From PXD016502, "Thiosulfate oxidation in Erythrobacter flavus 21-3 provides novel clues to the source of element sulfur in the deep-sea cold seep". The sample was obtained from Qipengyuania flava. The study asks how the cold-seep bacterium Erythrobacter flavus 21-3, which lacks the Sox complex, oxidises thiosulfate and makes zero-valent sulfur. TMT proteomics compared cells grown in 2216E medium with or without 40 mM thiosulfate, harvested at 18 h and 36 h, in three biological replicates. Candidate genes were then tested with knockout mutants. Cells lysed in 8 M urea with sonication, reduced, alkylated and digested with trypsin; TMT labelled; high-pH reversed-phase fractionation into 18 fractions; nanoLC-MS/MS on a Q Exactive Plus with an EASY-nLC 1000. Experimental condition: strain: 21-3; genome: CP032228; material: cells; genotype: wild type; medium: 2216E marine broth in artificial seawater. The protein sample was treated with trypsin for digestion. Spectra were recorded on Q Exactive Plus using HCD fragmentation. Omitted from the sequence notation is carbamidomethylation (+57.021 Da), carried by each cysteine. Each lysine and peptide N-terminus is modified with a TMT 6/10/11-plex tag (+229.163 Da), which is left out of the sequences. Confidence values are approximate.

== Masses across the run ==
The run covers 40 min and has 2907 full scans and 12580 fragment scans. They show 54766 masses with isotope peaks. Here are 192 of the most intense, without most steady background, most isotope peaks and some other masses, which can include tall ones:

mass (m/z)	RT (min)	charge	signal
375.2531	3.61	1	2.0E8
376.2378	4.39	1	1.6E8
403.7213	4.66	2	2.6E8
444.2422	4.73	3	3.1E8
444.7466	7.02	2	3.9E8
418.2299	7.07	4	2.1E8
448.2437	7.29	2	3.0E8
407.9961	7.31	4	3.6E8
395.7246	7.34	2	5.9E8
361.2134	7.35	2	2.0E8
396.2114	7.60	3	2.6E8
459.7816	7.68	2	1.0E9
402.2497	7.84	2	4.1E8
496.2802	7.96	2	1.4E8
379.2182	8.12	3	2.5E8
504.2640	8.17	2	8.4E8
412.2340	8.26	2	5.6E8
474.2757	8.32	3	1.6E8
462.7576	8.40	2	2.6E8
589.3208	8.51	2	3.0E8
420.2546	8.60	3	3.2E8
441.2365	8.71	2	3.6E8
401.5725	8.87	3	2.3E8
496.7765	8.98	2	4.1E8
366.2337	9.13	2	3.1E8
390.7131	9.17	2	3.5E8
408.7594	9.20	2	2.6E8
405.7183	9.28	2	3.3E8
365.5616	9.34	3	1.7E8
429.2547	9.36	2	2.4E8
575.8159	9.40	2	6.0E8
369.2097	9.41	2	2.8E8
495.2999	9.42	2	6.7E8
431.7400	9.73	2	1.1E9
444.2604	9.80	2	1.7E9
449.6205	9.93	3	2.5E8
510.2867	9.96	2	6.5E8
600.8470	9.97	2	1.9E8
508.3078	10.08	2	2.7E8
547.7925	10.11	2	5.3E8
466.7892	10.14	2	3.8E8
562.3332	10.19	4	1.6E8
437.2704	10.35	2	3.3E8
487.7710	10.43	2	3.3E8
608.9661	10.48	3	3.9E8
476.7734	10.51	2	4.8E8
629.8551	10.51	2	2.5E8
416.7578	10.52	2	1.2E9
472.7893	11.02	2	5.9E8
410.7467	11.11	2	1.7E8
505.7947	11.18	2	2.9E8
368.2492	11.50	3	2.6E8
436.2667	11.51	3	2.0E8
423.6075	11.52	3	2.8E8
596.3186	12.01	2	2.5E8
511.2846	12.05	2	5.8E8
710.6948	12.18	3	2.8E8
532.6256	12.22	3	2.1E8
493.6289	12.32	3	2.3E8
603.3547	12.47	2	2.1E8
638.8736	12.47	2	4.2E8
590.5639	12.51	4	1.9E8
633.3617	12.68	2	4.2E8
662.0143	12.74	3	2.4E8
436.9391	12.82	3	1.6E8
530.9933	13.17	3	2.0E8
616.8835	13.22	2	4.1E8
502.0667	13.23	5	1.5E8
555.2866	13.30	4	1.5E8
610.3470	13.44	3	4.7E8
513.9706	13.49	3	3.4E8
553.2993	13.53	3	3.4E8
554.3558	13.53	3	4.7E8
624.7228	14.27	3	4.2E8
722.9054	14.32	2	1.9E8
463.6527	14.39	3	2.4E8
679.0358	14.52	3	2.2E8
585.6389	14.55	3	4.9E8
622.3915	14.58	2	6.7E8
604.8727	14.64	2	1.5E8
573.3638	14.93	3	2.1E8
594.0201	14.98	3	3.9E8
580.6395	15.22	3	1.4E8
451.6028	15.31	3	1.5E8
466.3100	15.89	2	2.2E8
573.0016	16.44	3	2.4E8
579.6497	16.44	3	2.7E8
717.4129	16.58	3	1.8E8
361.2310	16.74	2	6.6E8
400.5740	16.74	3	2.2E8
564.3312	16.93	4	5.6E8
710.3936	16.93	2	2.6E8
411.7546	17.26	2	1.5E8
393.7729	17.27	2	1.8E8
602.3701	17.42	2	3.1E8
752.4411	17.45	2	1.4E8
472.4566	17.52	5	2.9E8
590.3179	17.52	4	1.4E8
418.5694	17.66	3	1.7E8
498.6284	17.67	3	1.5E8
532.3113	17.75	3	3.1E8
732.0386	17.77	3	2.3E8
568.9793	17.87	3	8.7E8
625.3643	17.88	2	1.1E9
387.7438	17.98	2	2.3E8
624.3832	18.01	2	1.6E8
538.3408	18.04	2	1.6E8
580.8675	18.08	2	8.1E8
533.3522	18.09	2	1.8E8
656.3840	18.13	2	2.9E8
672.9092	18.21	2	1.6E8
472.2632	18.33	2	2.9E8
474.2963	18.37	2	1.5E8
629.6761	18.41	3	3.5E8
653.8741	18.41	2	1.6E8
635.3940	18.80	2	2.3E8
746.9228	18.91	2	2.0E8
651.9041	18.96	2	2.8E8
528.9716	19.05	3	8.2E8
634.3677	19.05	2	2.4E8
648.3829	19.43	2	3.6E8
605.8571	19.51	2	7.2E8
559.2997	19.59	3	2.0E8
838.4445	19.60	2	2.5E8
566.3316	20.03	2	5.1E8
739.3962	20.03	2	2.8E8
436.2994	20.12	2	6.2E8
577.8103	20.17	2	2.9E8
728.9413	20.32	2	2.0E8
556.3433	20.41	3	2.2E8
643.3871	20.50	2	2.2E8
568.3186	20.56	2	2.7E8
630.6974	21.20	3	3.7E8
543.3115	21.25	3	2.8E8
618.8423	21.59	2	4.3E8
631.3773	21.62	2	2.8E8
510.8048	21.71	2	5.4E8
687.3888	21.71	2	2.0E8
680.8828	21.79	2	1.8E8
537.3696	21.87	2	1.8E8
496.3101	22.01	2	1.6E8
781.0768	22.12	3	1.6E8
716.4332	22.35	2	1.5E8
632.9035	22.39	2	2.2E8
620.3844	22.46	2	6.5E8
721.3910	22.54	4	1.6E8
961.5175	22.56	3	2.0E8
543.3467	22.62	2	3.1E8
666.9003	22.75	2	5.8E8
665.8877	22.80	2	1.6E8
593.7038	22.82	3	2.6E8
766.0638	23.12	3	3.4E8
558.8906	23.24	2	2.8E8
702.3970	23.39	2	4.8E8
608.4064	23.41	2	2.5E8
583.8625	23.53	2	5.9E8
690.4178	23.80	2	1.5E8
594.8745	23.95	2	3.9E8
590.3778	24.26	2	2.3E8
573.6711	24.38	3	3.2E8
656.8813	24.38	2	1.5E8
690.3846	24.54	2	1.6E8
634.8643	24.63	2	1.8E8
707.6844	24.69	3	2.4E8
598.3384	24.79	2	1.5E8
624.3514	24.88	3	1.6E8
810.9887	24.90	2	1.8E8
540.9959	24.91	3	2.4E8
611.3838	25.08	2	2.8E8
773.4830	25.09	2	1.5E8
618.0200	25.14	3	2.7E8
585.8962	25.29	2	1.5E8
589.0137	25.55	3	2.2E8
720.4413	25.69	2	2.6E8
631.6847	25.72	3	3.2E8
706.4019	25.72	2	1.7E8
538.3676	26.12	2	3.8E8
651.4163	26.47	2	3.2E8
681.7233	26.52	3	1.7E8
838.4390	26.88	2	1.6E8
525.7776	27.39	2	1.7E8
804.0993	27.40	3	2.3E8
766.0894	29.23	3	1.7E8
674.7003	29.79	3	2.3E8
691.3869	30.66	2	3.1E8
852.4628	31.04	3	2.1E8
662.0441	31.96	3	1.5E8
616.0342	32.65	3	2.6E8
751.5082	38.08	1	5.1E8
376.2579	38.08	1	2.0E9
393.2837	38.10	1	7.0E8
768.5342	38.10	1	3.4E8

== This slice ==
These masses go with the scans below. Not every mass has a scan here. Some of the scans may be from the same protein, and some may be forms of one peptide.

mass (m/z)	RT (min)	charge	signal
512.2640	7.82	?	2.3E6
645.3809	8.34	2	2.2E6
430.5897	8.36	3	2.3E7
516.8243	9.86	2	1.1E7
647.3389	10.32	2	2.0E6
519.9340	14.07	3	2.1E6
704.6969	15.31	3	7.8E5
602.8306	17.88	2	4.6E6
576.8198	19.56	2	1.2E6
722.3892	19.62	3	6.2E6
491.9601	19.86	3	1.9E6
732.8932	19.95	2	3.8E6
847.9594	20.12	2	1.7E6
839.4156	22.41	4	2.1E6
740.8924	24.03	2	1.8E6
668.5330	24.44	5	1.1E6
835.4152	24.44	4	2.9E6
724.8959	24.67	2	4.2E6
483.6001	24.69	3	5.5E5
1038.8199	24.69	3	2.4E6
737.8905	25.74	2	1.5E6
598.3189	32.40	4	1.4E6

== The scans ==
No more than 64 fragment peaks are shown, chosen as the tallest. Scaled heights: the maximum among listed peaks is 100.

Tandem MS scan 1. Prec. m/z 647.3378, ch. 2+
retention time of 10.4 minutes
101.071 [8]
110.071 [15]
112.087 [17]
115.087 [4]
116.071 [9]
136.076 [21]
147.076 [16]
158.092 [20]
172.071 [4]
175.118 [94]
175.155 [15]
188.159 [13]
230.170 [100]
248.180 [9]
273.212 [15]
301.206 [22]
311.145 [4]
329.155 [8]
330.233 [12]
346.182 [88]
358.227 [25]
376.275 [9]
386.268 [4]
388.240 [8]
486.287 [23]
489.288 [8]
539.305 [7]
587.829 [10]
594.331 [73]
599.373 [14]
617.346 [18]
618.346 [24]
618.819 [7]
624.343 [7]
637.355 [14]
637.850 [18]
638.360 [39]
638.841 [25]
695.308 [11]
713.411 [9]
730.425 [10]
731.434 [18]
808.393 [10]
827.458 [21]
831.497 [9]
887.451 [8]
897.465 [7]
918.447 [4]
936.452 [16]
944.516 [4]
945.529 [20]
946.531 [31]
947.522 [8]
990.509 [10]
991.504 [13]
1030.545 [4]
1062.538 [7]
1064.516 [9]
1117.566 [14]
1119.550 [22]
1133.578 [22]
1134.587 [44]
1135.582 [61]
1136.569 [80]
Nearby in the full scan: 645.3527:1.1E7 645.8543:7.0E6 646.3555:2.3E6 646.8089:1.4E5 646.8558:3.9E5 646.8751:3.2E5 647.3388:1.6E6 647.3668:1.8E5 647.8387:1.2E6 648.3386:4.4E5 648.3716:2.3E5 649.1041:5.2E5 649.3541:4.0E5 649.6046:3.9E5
Top hit: QQLGGNYER
Conf.: very strong
Protein: histidine kinase (D0Y83_01905, A0A222ERG7, Qipengyuania flava)
Assigned peaks:
101.07	imm. Q
112.09	imm. R-NH3
136.08	imm. Y
158.09	y1-NH3
175.12	y1
230.17	tag ion
330.23	a1
358.23	b1
486.29	b2
599.37	b3
695.31	y6
713.41	b5
808.39	y7
827.46	b6
918.45	y8-H2O
936.45	y8
990.51	b7
1119.55	b8

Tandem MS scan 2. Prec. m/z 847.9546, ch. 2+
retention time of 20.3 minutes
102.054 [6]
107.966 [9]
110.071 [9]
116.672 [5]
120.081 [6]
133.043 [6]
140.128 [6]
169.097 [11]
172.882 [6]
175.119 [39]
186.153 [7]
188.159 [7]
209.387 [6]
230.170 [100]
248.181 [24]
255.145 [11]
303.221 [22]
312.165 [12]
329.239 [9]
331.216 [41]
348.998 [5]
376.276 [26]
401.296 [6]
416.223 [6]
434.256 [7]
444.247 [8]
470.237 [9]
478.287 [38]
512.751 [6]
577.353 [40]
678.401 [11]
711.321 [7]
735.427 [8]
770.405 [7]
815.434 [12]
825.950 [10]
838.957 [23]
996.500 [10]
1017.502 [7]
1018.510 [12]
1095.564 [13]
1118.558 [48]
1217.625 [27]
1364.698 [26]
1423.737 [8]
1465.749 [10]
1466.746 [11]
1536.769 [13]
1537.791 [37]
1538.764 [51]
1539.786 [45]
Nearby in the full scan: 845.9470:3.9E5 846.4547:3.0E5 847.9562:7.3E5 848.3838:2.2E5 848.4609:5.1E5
Top hit: TFVTGTCVIASGPR
Conf.: very strong
Protein: UDP-N-acetyl-D-mannosamine dehydrogenase (D0Y83_12490, A0A5P6NHZ8, Qipengyuania flava)
Assigned peaks:
120.08	imm. F
133.04	imm. C(cam)
175.12	y1
230.17	tag ion
255.15	y2-NH3
303.22	a1
312.17	y3-NH3
331.22	b1
416.22	y4
470.24	y5-NH3
478.29	b2
577.35	b3
678.40	b4
735.43	b5
838.96	precursor-H2O²⁺
996.50	b7
1017.50	y10
1095.56	b8
1118.56	y11
1217.63	y12
1364.70	y13
1423.74	b12

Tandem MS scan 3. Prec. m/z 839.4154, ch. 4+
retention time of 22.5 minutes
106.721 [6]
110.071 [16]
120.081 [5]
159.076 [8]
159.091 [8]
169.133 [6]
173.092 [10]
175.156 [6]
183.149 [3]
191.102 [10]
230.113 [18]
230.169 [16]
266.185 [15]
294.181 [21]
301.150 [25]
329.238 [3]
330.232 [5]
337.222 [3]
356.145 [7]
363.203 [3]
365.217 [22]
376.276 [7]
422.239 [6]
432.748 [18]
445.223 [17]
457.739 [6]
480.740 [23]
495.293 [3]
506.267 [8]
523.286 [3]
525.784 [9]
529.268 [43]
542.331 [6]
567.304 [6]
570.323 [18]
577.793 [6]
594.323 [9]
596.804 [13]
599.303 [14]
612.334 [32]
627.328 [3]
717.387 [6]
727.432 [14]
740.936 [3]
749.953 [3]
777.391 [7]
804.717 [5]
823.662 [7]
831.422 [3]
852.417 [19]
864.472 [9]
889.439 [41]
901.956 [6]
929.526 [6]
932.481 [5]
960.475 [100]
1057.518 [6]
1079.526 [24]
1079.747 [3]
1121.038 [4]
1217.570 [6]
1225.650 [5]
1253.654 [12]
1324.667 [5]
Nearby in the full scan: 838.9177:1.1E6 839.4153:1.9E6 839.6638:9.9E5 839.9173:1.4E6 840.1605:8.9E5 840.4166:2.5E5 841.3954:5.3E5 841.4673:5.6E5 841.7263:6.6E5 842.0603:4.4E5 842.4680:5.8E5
Top hit: QQQIHWM(+15.99)PEEVPLGEDCRDWAQK
Conf.: strong
Protein: Ribonucleoside-diphosphate reductase subunit beta (D0Y83_04475, A0A222EZ28, Qipengyuania flava)
Assigned peaks:
110.07	imm. H
159.09	imm. W
230.17	tag ion
330.23	a1
356.15	int. PEE
376.28	y1
432.75	b5²⁺
525.78	b6²⁺
596.80	y7²⁺
599.30	b7²⁺
727.43	b4
852.42	y12²⁺
864.47	b5
901.96	y13²⁺
1079.53	y16²⁺

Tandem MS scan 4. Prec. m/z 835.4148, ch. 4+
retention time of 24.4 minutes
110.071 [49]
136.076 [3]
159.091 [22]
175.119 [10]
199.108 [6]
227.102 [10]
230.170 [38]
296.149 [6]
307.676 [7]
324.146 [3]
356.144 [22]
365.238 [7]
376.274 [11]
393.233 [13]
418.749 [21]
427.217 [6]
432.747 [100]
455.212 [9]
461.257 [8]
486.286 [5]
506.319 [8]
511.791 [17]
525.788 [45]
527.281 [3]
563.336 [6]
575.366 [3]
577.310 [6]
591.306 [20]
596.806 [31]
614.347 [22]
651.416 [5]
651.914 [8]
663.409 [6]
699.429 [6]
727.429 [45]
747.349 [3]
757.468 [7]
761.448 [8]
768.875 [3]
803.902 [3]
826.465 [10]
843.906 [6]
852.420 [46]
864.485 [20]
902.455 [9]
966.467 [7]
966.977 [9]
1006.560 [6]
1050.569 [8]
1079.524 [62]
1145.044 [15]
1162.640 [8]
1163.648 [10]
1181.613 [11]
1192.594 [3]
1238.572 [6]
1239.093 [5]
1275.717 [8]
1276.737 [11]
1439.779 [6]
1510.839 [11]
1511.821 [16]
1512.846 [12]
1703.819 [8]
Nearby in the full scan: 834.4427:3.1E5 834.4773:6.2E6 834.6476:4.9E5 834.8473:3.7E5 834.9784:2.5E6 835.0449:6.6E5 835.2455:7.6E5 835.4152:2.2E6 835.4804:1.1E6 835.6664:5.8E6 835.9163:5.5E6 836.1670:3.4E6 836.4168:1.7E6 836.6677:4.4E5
Compared with scan 3, this peptide measures about 16.00 Da lighter. The peaks in common include scan 3's b4, b5, b5²⁺, b6²⁺, y1, y7²⁺, y12²⁺ and y16²⁺. Shifted by that mass, divided by the ion's charge: scan 3's b7²⁺ to 591.31.
Top hit: QQQIHWMPEEVPLGEDCRDWAQK
Conf.: very strong
Protein: Ribonucleoside-diphosphate reductase subunit beta (D0Y83_04475, A0A222EZ28, Qipengyuania flava)
Assigned peaks:
110.07	imm. H
159.09	imm. W
199.11	int. PE-CO
227.10	int. PE
230.17	tag ion
296.15	int. HW-CO
324.15	int. HW
356.14	int. PEE
376.27	y1
432.75	b5²⁺
455.21	int. PEEV
486.29	b2
525.79	b6²⁺
575.37	y3
591.31	b7²⁺
596.81	y7²⁺
614.35	b3
699.43	a4
727.43	b4
747.35	y10²⁺
761.45	y4
768.88	b10²⁺
803.90	y11²⁺
843.91	y12-NH3²⁺
852.42	y12²⁺
864.49	b5
966.47	y14²⁺
966.98	y14²⁺ 13C
1050.57	b6
1079.52	y16²⁺
1145.04	y17²⁺
1181.61	b7
1192.59	y7
1703.82	y12

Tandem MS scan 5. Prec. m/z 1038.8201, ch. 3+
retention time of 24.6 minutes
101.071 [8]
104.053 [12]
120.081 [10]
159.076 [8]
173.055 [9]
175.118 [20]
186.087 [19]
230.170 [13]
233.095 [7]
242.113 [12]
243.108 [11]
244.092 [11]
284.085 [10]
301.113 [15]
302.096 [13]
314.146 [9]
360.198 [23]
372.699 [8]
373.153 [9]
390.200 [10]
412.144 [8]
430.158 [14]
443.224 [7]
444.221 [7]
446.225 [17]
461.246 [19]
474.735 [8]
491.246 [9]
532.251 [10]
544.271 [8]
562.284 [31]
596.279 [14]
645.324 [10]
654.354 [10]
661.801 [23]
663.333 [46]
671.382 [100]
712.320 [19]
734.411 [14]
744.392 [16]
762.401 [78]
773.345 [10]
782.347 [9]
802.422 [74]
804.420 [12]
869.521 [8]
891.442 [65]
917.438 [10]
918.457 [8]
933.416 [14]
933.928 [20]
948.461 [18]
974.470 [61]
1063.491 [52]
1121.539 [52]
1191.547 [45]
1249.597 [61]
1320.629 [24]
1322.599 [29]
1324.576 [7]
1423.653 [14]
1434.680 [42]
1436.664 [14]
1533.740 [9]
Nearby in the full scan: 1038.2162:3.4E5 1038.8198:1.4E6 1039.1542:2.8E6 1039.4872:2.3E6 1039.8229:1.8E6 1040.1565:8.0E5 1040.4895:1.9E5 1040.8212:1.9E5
Top hit: no confident match

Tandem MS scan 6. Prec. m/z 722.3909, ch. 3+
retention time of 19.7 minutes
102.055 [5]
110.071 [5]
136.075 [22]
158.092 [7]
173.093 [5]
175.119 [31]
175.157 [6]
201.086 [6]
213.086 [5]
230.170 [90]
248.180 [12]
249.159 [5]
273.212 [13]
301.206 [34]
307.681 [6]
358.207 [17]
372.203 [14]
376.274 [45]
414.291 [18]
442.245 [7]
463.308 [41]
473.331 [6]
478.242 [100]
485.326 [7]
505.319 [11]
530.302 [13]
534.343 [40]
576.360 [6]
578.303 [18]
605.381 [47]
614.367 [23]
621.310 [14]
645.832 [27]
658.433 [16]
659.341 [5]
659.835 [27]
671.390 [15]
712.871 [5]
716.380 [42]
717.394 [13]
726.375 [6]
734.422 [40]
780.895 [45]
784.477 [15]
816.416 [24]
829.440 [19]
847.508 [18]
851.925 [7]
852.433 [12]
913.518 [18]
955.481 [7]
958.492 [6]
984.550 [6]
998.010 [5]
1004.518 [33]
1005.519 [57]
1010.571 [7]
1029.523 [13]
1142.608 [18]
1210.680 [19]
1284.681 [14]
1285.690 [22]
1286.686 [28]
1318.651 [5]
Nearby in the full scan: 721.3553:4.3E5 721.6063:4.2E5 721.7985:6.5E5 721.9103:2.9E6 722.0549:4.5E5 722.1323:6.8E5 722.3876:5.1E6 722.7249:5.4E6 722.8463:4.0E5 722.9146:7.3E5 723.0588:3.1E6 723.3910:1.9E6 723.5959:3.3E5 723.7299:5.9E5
Top hit: GNGREPDLSYIEAASK
Conf.: very strong
Protein: UDP-N-acetyl-D-mannosamine dehydrogenase (D0Y83_12490, A0A5P6NHZ8, Qipengyuania flava)
Assigned peaks:
102.06	imm. E
136.08	imm. Y
173.09	int. EA-CO
201.09	int. EA
213.09	int. PD
230.17	tag ion
307.68	b4²⁺
372.20	b5²⁺
376.27	y1
463.31	y2
478.24	b7²⁺
534.34	y3
578.30	b9²⁺
605.38	y4
659.84	b10²⁺
716.38	b11²⁺
717.39	y5-NH3
726.38	b5-NH3
734.42	y5
780.90	b12²⁺
816.42	b13²⁺
847.51	y6
851.93	b14²⁺
852.43	b14²⁺ 13C
955.48	b7
1010.57	y7
1210.68	y9
1318.65	b10
Probably co-isolated: ALAEGIEANGLR/2 at m/z 721.91, with y1 175.12, b2 414.29, b3 485.33, y5 530.30, b4 614.37, y6 659.34, b5 671.39, b6 784.48, b7 913.52, y9 958.49, b8 984.55, y10 1029.52, y11 1142.61

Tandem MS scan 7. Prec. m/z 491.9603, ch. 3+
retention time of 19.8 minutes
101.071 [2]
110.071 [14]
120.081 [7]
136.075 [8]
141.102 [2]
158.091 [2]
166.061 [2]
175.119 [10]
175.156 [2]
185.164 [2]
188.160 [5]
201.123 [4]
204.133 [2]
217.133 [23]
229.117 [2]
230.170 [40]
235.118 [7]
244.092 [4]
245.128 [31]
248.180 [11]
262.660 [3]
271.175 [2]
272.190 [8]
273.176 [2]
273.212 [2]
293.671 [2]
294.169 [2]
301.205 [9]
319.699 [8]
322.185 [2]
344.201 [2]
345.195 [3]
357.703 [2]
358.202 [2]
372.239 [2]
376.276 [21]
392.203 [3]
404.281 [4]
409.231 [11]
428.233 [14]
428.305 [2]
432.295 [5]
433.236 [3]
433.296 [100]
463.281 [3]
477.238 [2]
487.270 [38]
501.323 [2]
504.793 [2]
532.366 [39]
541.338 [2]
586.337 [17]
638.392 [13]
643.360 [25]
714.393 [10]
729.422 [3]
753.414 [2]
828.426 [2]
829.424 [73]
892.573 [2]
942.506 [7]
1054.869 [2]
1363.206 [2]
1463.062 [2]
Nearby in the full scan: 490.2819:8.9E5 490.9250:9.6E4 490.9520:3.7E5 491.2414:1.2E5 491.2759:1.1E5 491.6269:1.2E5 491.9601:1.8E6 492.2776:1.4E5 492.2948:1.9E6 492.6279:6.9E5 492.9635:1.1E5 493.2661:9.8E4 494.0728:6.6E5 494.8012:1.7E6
Top hit: AADVGADLVGK
Conf.: very strong
Protein: K(+)-insensitive pyrophosphate-energized proton pump (hppA, A0A5P6NB14, Qipengyuania flava)
Assigned peaks:
201.12	int. DL-CO
229.12	int. DL
230.17	tag ion
244.09	int. GAD
273.21	a1
301.21	b1
372.24	b2
376.28	y1
433.30	y2
487.27	b3
532.37	y3
586.34	b4
643.36	b5
714.39	b6
829.42	b7
942.51	b8

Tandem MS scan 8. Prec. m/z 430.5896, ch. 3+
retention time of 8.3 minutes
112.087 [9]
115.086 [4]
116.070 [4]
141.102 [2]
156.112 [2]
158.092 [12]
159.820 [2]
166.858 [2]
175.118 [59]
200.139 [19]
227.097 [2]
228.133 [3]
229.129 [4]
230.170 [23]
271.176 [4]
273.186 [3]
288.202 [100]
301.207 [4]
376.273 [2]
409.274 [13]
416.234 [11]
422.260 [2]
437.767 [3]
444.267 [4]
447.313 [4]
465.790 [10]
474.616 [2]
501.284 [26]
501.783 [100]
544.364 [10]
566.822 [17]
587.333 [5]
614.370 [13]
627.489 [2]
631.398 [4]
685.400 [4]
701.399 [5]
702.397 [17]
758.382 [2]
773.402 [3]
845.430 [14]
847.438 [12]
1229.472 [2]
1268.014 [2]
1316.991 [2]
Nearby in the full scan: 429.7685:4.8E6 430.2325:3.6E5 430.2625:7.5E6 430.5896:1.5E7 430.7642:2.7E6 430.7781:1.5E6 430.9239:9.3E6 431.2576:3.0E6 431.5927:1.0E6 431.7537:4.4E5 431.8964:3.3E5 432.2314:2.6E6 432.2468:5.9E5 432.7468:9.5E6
Top hit: ADKNDIR
Conf.: strong
Protein: UDP-N-acetyl-D-mannosamine dehydrogenase (D0Y83_12490, A0A5P6NHZ8, Qipengyuania flava)
Assigned peaks:
112.09	imm. R-NH3
158.09	y1-NH3
175.12	y1
230.17	tag ion
271.18	y2-NH3
288.20	y2
301.21	b1
416.23	b2
437.77	y5²⁺
444.27	b4²⁺
501.78	b5²⁺
587.33	int. DKN

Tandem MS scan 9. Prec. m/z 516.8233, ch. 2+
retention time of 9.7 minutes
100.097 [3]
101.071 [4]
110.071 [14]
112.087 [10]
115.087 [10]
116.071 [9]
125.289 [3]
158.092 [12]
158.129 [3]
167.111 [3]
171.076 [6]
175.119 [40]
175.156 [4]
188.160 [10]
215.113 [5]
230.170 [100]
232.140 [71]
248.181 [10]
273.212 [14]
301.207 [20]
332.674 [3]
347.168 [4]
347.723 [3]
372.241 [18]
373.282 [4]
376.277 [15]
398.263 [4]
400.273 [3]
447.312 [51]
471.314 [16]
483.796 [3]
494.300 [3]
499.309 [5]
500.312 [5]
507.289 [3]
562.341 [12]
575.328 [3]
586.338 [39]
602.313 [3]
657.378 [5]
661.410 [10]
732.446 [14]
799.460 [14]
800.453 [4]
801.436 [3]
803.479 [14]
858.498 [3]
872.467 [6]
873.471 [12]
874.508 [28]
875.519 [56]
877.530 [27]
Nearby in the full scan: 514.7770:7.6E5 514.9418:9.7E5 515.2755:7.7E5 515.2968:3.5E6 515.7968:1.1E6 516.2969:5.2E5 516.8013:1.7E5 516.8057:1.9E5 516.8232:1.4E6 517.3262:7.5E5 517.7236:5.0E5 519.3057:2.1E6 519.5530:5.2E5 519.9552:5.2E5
Top hit: unassigned

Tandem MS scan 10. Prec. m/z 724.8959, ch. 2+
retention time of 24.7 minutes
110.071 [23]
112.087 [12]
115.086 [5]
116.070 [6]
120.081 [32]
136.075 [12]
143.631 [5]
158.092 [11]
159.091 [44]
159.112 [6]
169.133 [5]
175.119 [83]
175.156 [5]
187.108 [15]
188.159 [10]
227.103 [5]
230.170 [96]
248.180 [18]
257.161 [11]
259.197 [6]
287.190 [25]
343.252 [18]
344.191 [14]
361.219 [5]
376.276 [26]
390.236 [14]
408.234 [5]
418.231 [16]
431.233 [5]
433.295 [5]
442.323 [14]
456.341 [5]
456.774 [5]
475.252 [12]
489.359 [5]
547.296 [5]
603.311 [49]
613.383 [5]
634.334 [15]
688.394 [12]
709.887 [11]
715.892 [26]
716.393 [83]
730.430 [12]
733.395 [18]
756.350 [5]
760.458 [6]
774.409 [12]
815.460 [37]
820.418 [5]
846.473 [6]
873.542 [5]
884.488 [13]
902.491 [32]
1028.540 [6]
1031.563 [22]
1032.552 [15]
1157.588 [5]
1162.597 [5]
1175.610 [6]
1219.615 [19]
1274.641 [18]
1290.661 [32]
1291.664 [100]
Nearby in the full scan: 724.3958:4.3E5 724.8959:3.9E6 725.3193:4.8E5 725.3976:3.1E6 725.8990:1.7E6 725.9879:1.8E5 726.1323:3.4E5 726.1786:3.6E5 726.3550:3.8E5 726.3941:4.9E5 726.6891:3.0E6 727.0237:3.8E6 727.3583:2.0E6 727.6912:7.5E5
Top hit: GMGQIVSWSVR
Conf.: very strong
Protein: Ribonucleoside-diphosphate reductase subunit beta (D0Y83_04475, A0A222EZ28, Qipengyuania flava)
Assigned peaks:
112.09	imm. R-NH3
158.09	y1-NH3
159.09	imm. W
159.11	int. VS-CO
175.12	y1
187.11	int. VS
230.17	tag ion
257.16	y2-NH3
259.20	a1
287.19	b1
344.19	y3-NH3
361.22	y3
390.24	a2
418.23	b2
475.25	b3
547.30	y4
603.31	b4
634.33	y5
688.39	a5
715.89	precursor-H2O²⁺
716.39	b5
733.40	y6
815.46	b6
846.47	y7
884.49	b7-H2O
902.49	b7
1031.56	y9
1157.59	b9-H2O
1162.60	y10
1175.61	b9

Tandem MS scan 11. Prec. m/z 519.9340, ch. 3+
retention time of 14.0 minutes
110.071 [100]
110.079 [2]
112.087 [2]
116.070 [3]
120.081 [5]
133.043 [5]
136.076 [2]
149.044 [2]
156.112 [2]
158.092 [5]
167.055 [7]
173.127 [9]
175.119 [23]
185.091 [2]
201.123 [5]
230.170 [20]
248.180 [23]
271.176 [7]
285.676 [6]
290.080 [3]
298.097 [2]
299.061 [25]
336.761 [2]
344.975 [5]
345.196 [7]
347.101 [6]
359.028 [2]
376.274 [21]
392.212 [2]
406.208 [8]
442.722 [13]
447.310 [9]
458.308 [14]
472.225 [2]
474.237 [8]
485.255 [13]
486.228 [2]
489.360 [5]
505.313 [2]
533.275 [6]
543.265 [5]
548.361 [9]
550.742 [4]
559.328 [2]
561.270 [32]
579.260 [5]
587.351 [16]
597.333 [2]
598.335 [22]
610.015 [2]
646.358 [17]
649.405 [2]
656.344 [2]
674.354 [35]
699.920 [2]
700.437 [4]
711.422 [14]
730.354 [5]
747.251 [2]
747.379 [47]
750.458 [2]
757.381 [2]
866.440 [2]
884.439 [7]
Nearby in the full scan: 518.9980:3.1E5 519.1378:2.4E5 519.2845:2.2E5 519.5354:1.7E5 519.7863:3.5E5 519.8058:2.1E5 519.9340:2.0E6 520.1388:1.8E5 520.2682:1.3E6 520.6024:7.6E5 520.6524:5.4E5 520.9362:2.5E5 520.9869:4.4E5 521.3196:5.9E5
Top hit: DESLHCEGIIR
Conf.: very strong
Protein: Ribonucleoside-diphosphate reductase subunit beta (D0Y83_04475, A0A222EZ28, Qipengyuania flava)
Assigned peaks:
110.07	imm. H
112.09	imm. R-NH3
133.04	imm. C(cam)
158.09	y1-NH3
173.13	int. SL-CO
175.12	y1
201.12	int. SL
230.17	tag ion
271.18	y2-NH3
290.08	int. CE
298.10	int. HC
345.20	b1
347.10	int. CEG
406.21	b5²⁺
442.72	y7²⁺
458.31	y4
474.24	b2
486.23	b6²⁺
533.28	a3
543.27	b3-H2O
550.74	b7²⁺
561.27	b3
579.26	b8²⁺
587.35	y5
646.36	a4
656.34	b4-H2O
674.35	b4
730.35	y6-NH3
747.38	y6
884.44	y7

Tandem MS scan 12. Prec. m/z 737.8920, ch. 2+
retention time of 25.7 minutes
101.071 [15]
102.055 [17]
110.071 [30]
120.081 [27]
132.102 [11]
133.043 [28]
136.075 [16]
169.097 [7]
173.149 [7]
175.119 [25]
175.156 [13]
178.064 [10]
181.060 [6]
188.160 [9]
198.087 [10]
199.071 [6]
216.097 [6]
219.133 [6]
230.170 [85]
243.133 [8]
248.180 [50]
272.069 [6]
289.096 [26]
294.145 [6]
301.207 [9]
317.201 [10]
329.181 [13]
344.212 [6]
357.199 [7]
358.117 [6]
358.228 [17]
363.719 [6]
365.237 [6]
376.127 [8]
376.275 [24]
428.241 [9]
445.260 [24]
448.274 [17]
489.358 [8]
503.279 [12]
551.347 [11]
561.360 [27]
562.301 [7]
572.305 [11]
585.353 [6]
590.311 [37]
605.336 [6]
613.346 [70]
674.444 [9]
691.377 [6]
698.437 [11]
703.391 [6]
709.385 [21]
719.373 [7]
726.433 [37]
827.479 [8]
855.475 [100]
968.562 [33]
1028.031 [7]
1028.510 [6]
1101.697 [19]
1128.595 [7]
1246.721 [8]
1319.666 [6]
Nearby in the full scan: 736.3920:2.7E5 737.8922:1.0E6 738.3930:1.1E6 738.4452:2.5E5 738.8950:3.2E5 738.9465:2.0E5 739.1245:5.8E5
Top hit: QSPALEICQSL
Conf.: very strong
Protein: UDP-N-acetyl-D-mannosamine dehydrogenase (D0Y83_12490, A0A5P6NHZ8, Qipengyuania flava)
Assigned peaks:
101.07	imm. Q
102.06	imm. E
132.10	y1
133.04	imm. C(cam)
219.13	y2
230.17	tag ion
329.18	y3-H2O
358.12	int. CQS-H2O
358.23	b1
376.13	int. CQS
445.26	b2
585.35	a4
613.35	b4
698.44	a5
726.43	b5
827.48	a6
855.48	b6
968.56	b7
1128.60	b8

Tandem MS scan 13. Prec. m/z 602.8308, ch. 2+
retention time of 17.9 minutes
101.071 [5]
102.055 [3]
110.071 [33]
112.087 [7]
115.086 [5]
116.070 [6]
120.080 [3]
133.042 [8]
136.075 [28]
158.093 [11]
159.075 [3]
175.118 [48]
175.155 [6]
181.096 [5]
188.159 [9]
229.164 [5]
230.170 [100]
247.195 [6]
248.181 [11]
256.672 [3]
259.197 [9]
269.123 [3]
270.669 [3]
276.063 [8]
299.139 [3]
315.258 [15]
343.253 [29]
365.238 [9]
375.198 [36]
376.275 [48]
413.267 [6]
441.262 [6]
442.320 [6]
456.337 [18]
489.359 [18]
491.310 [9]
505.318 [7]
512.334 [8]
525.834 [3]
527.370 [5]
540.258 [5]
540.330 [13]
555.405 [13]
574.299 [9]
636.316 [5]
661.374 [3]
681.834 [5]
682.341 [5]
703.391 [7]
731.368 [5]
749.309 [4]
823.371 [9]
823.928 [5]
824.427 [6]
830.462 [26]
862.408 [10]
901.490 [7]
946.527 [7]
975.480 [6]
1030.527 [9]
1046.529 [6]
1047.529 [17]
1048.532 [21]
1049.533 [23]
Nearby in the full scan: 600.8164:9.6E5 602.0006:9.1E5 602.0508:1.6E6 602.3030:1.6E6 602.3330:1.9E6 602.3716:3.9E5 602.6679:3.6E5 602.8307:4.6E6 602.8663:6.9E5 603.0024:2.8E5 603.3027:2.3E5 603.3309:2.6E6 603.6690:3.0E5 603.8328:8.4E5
Top hit: LLVCDAER
Conf.: very strong
Protein: 3-methylmercaptopropionyl-CoA ligase (D0Y83_14625, A0A5P6NEF1, Qipengyuania flava)
Assigned peaks:
102.06	imm. E
112.09	imm. R-NH3
133.04	imm. C(cam)
158.09	y1-NH3
175.12	y1
230.17	tag ion
315.26	a1
343.25	b1
375.20	y3
456.34	b2
555.41	b3
830.46	b5
862.41	y7
901.49	b6

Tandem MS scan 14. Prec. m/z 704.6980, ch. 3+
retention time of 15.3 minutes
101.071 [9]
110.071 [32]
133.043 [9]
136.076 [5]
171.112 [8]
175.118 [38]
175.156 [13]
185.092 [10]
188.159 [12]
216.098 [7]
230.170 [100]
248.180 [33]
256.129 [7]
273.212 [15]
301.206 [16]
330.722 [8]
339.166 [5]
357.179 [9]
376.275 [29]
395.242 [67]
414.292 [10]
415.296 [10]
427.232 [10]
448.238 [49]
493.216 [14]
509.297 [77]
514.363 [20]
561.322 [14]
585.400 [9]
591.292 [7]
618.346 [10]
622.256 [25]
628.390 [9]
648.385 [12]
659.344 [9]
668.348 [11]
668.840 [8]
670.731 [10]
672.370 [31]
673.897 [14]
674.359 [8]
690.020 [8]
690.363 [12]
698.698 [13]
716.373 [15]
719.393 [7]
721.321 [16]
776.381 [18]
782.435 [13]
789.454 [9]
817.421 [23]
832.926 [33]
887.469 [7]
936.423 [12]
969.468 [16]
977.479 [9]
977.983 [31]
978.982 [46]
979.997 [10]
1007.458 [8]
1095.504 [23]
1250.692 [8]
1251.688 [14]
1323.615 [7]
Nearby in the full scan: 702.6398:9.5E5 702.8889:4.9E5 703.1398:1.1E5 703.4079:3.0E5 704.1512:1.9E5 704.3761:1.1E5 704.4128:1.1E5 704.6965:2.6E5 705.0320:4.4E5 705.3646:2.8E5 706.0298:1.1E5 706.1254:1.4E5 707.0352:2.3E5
Top hit: W(+31.99)IGTCTDIDEQKR
Conf.: strong
Protein: histidine kinase (D0Y83_01905, A0A222ERG7, Qipengyuania flava)
Assigned peaks:
101.07	imm. Q
133.04	imm. C(cam)
175.12	y1
230.17	tag ion
330.72	y3²⁺
395.24	y4²⁺
448.24	b1
509.30	y6²⁺
514.36	y2-H2O
561.32	b2
618.35	b3
698.70	precursor-H2O³⁺
719.39	b4
776.38	y11²⁺
832.93	y12²⁺
887.47	y5-NH3
1095.50	b7
1323.62	b9

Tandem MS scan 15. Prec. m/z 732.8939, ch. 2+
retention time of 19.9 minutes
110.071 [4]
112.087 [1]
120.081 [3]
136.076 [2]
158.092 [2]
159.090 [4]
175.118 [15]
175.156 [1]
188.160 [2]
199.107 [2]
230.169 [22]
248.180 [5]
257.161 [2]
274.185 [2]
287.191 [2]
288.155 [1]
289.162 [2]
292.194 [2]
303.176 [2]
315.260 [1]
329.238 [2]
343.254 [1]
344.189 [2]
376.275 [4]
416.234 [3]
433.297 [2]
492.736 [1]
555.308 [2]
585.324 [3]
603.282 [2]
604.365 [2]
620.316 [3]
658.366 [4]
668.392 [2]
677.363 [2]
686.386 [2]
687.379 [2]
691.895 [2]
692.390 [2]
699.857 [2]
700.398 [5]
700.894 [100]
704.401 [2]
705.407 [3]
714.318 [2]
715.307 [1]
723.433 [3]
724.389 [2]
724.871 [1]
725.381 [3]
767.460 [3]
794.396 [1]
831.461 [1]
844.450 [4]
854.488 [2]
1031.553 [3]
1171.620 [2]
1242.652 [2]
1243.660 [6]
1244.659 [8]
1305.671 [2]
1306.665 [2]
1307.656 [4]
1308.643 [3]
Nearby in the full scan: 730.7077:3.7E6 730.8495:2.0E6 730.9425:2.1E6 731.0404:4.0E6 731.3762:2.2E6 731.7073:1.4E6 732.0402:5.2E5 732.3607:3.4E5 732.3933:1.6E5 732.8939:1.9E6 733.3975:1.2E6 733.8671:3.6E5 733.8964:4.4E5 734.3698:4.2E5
Against scan 10, the neutral mass is about 16.00 Da heavier. Shared peaks include scan 10's b1, y1 and y9. Shifted by that mass: that scan's b6 to 831.46.
Top hit: GM(+15.99)GQIVSWSVR
Conf.: strong
Protein: Ribonucleoside-diphosphate reductase subunit beta (D0Y83_04475, A0A222EZ28, Qipengyuania flava)
Assigned peaks:
112.09	imm. R-NH3
158.09	y1-NH3
159.09	imm. W
175.12	y1
230.17	tag ion
257.16	y2-NH3
274.19	y2
287.19	b1
344.19	y3-NH3
555.31	b4-CH4SO
668.39	b5-CH4SO
700.89	precursor-CH4SO²⁺
724.39	precursor-NH3²⁺
767.46	b6-CH4SO
831.46	b6
854.49	b7-CH4SO
1031.55	y9

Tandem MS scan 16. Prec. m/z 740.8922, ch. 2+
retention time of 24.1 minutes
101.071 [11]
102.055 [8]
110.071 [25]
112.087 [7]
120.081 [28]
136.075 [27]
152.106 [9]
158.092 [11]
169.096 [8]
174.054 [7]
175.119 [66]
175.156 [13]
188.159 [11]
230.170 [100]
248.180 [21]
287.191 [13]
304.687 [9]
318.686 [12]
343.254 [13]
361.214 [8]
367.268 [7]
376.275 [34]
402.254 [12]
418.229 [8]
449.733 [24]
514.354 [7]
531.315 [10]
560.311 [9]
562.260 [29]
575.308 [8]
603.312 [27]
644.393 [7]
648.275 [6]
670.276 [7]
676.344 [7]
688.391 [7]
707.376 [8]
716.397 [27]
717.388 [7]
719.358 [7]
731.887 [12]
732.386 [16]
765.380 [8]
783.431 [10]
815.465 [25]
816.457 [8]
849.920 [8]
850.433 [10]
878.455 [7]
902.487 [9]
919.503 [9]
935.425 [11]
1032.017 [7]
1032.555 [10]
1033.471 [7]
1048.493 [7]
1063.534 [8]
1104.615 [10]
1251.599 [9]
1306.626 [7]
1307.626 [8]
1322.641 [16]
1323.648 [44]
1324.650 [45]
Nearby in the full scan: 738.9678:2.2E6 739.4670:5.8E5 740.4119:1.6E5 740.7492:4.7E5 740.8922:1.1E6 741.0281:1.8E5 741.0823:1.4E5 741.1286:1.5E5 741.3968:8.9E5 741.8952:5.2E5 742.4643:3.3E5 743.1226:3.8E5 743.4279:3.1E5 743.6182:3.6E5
Against scan 10, this peptide measures about 31.99 Da heavier. The peaks in common include scan 10's b1, b2, b4, b5, b6, b7, y1 and y3. Moved by the same mass: scan 10's y6 to 765.38, y9 to 1063.53.
Top hit: GMGQIVSW(+31.99)SVR
Conf.: strong
Protein: Ribonucleoside-diphosphate reductase subunit beta (D0Y83_04475, A0A222EZ28, Qipengyuania flava)
Assigned peaks:
101.07	imm. Q
112.09	imm. R-NH3
158.09	y1-NH3
175.12	y1
230.17	tag ion
287.19	b1
361.21	y3
418.23	b2
562.26	y4-NH3
603.31	b4
716.40	b5
731.89	precursor-H2O²⁺
732.39	precursor-NH3²⁺
765.38	y6
815.47	b6
902.49	b7
1063.53	y9

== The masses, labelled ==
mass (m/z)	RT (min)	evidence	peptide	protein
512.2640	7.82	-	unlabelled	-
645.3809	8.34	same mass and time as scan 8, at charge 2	ADKNDIR	UDP-N-acetyl-D-mannosamine dehydrogenase (A0A5P6NHZ8)
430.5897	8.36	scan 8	ADKNDIR	UDP-N-acetyl-D-mannosamine dehydrogenase (A0A5P6NHZ8)
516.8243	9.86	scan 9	unlabelled	-
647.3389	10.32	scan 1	QQLGGNYER	histidine kinase (A0A222ERG7)
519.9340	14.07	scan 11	DESLHCEGIIR	Ribonucleoside-diphosphate reductase subunit beta (A0A222EZ28)
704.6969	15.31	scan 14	W(+31.99)IGTCTDIDEQKR	histidine kinase (A0A222ERG7)
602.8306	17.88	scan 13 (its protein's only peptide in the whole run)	LLVCDAER	3-methylmercaptopropionyl-CoA ligase (A0A5P6NEF1) (rests on one peptide)
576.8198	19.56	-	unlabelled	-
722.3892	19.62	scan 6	GNGREPDLSYIEAASK	UDP-N-acetyl-D-mannosamine dehydrogenase (A0A5P6NHZ8)
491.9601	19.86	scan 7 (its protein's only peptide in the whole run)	AADVGADLVGK	hppA (rests on one peptide)
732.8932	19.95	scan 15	GM(+15.99)GQIVSWSVR	Ribonucleoside-diphosphate reductase subunit beta (A0A222EZ28)
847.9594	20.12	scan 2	TFVTGTCVIASGPR	UDP-N-acetyl-D-mannosamine dehydrogenase (A0A5P6NHZ8)
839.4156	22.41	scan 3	QQQIHWM(+15.99)PEEVPLGEDCRDWAQK	Ribonucleoside-diphosphate reductase subunit beta (A0A222EZ28)
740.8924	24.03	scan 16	GMGQIVSW(+31.99)SVR	Ribonucleoside-diphosphate reductase subunit beta (A0A222EZ28)
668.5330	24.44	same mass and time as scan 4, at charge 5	QQQIHWMPEEVPLGEDCRDWAQK	Ribonucleoside-diphosphate reductase subunit beta (A0A222EZ28)
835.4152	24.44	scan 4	QQQIHWMPEEVPLGEDCRDWAQK	Ribonucleoside-diphosphate reductase subunit beta (A0A222EZ28)
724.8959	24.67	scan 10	GMGQIVSWSVR	Ribonucleoside-diphosphate reductase subunit beta (A0A222EZ28)
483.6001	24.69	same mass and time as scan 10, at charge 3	GMGQIVSWSVR	Ribonucleoside-diphosphate reductase subunit beta (A0A222EZ28)
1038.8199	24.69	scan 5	unlabelled	-
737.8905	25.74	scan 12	QSPALEICQSL	UDP-N-acetyl-D-mannosamine dehydrogenase (A0A5P6NHZ8)
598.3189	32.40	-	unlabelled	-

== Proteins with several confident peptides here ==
- Scans 1 and 14: 2 peptides of histidine kinase (D0Y83_01905, A0A222ERG7, Qipengyuania flava). These scans cover residues 140-152 and 329-337 of its 359 residues.
- Scans 2, 6, 8 and 12: 4 peptides of UDP-N-acetyl-D-mannosamine dehydrogenase (D0Y83_12490, A0A5P6NHZ8, Qipengyuania flava). These scans cover residues 91-106, 197-210, 314-320 and 337-347 of its 421 residues.
- Scans 3, 4, 10, 11, 15 and 16: 3 peptides of Ribonucleoside-diphosphate reductase subunit beta (D0Y83_04475, A0A222EZ28, Qipengyuania flava). These scans cover residues 25-47 and 180-201 of its 353 residues.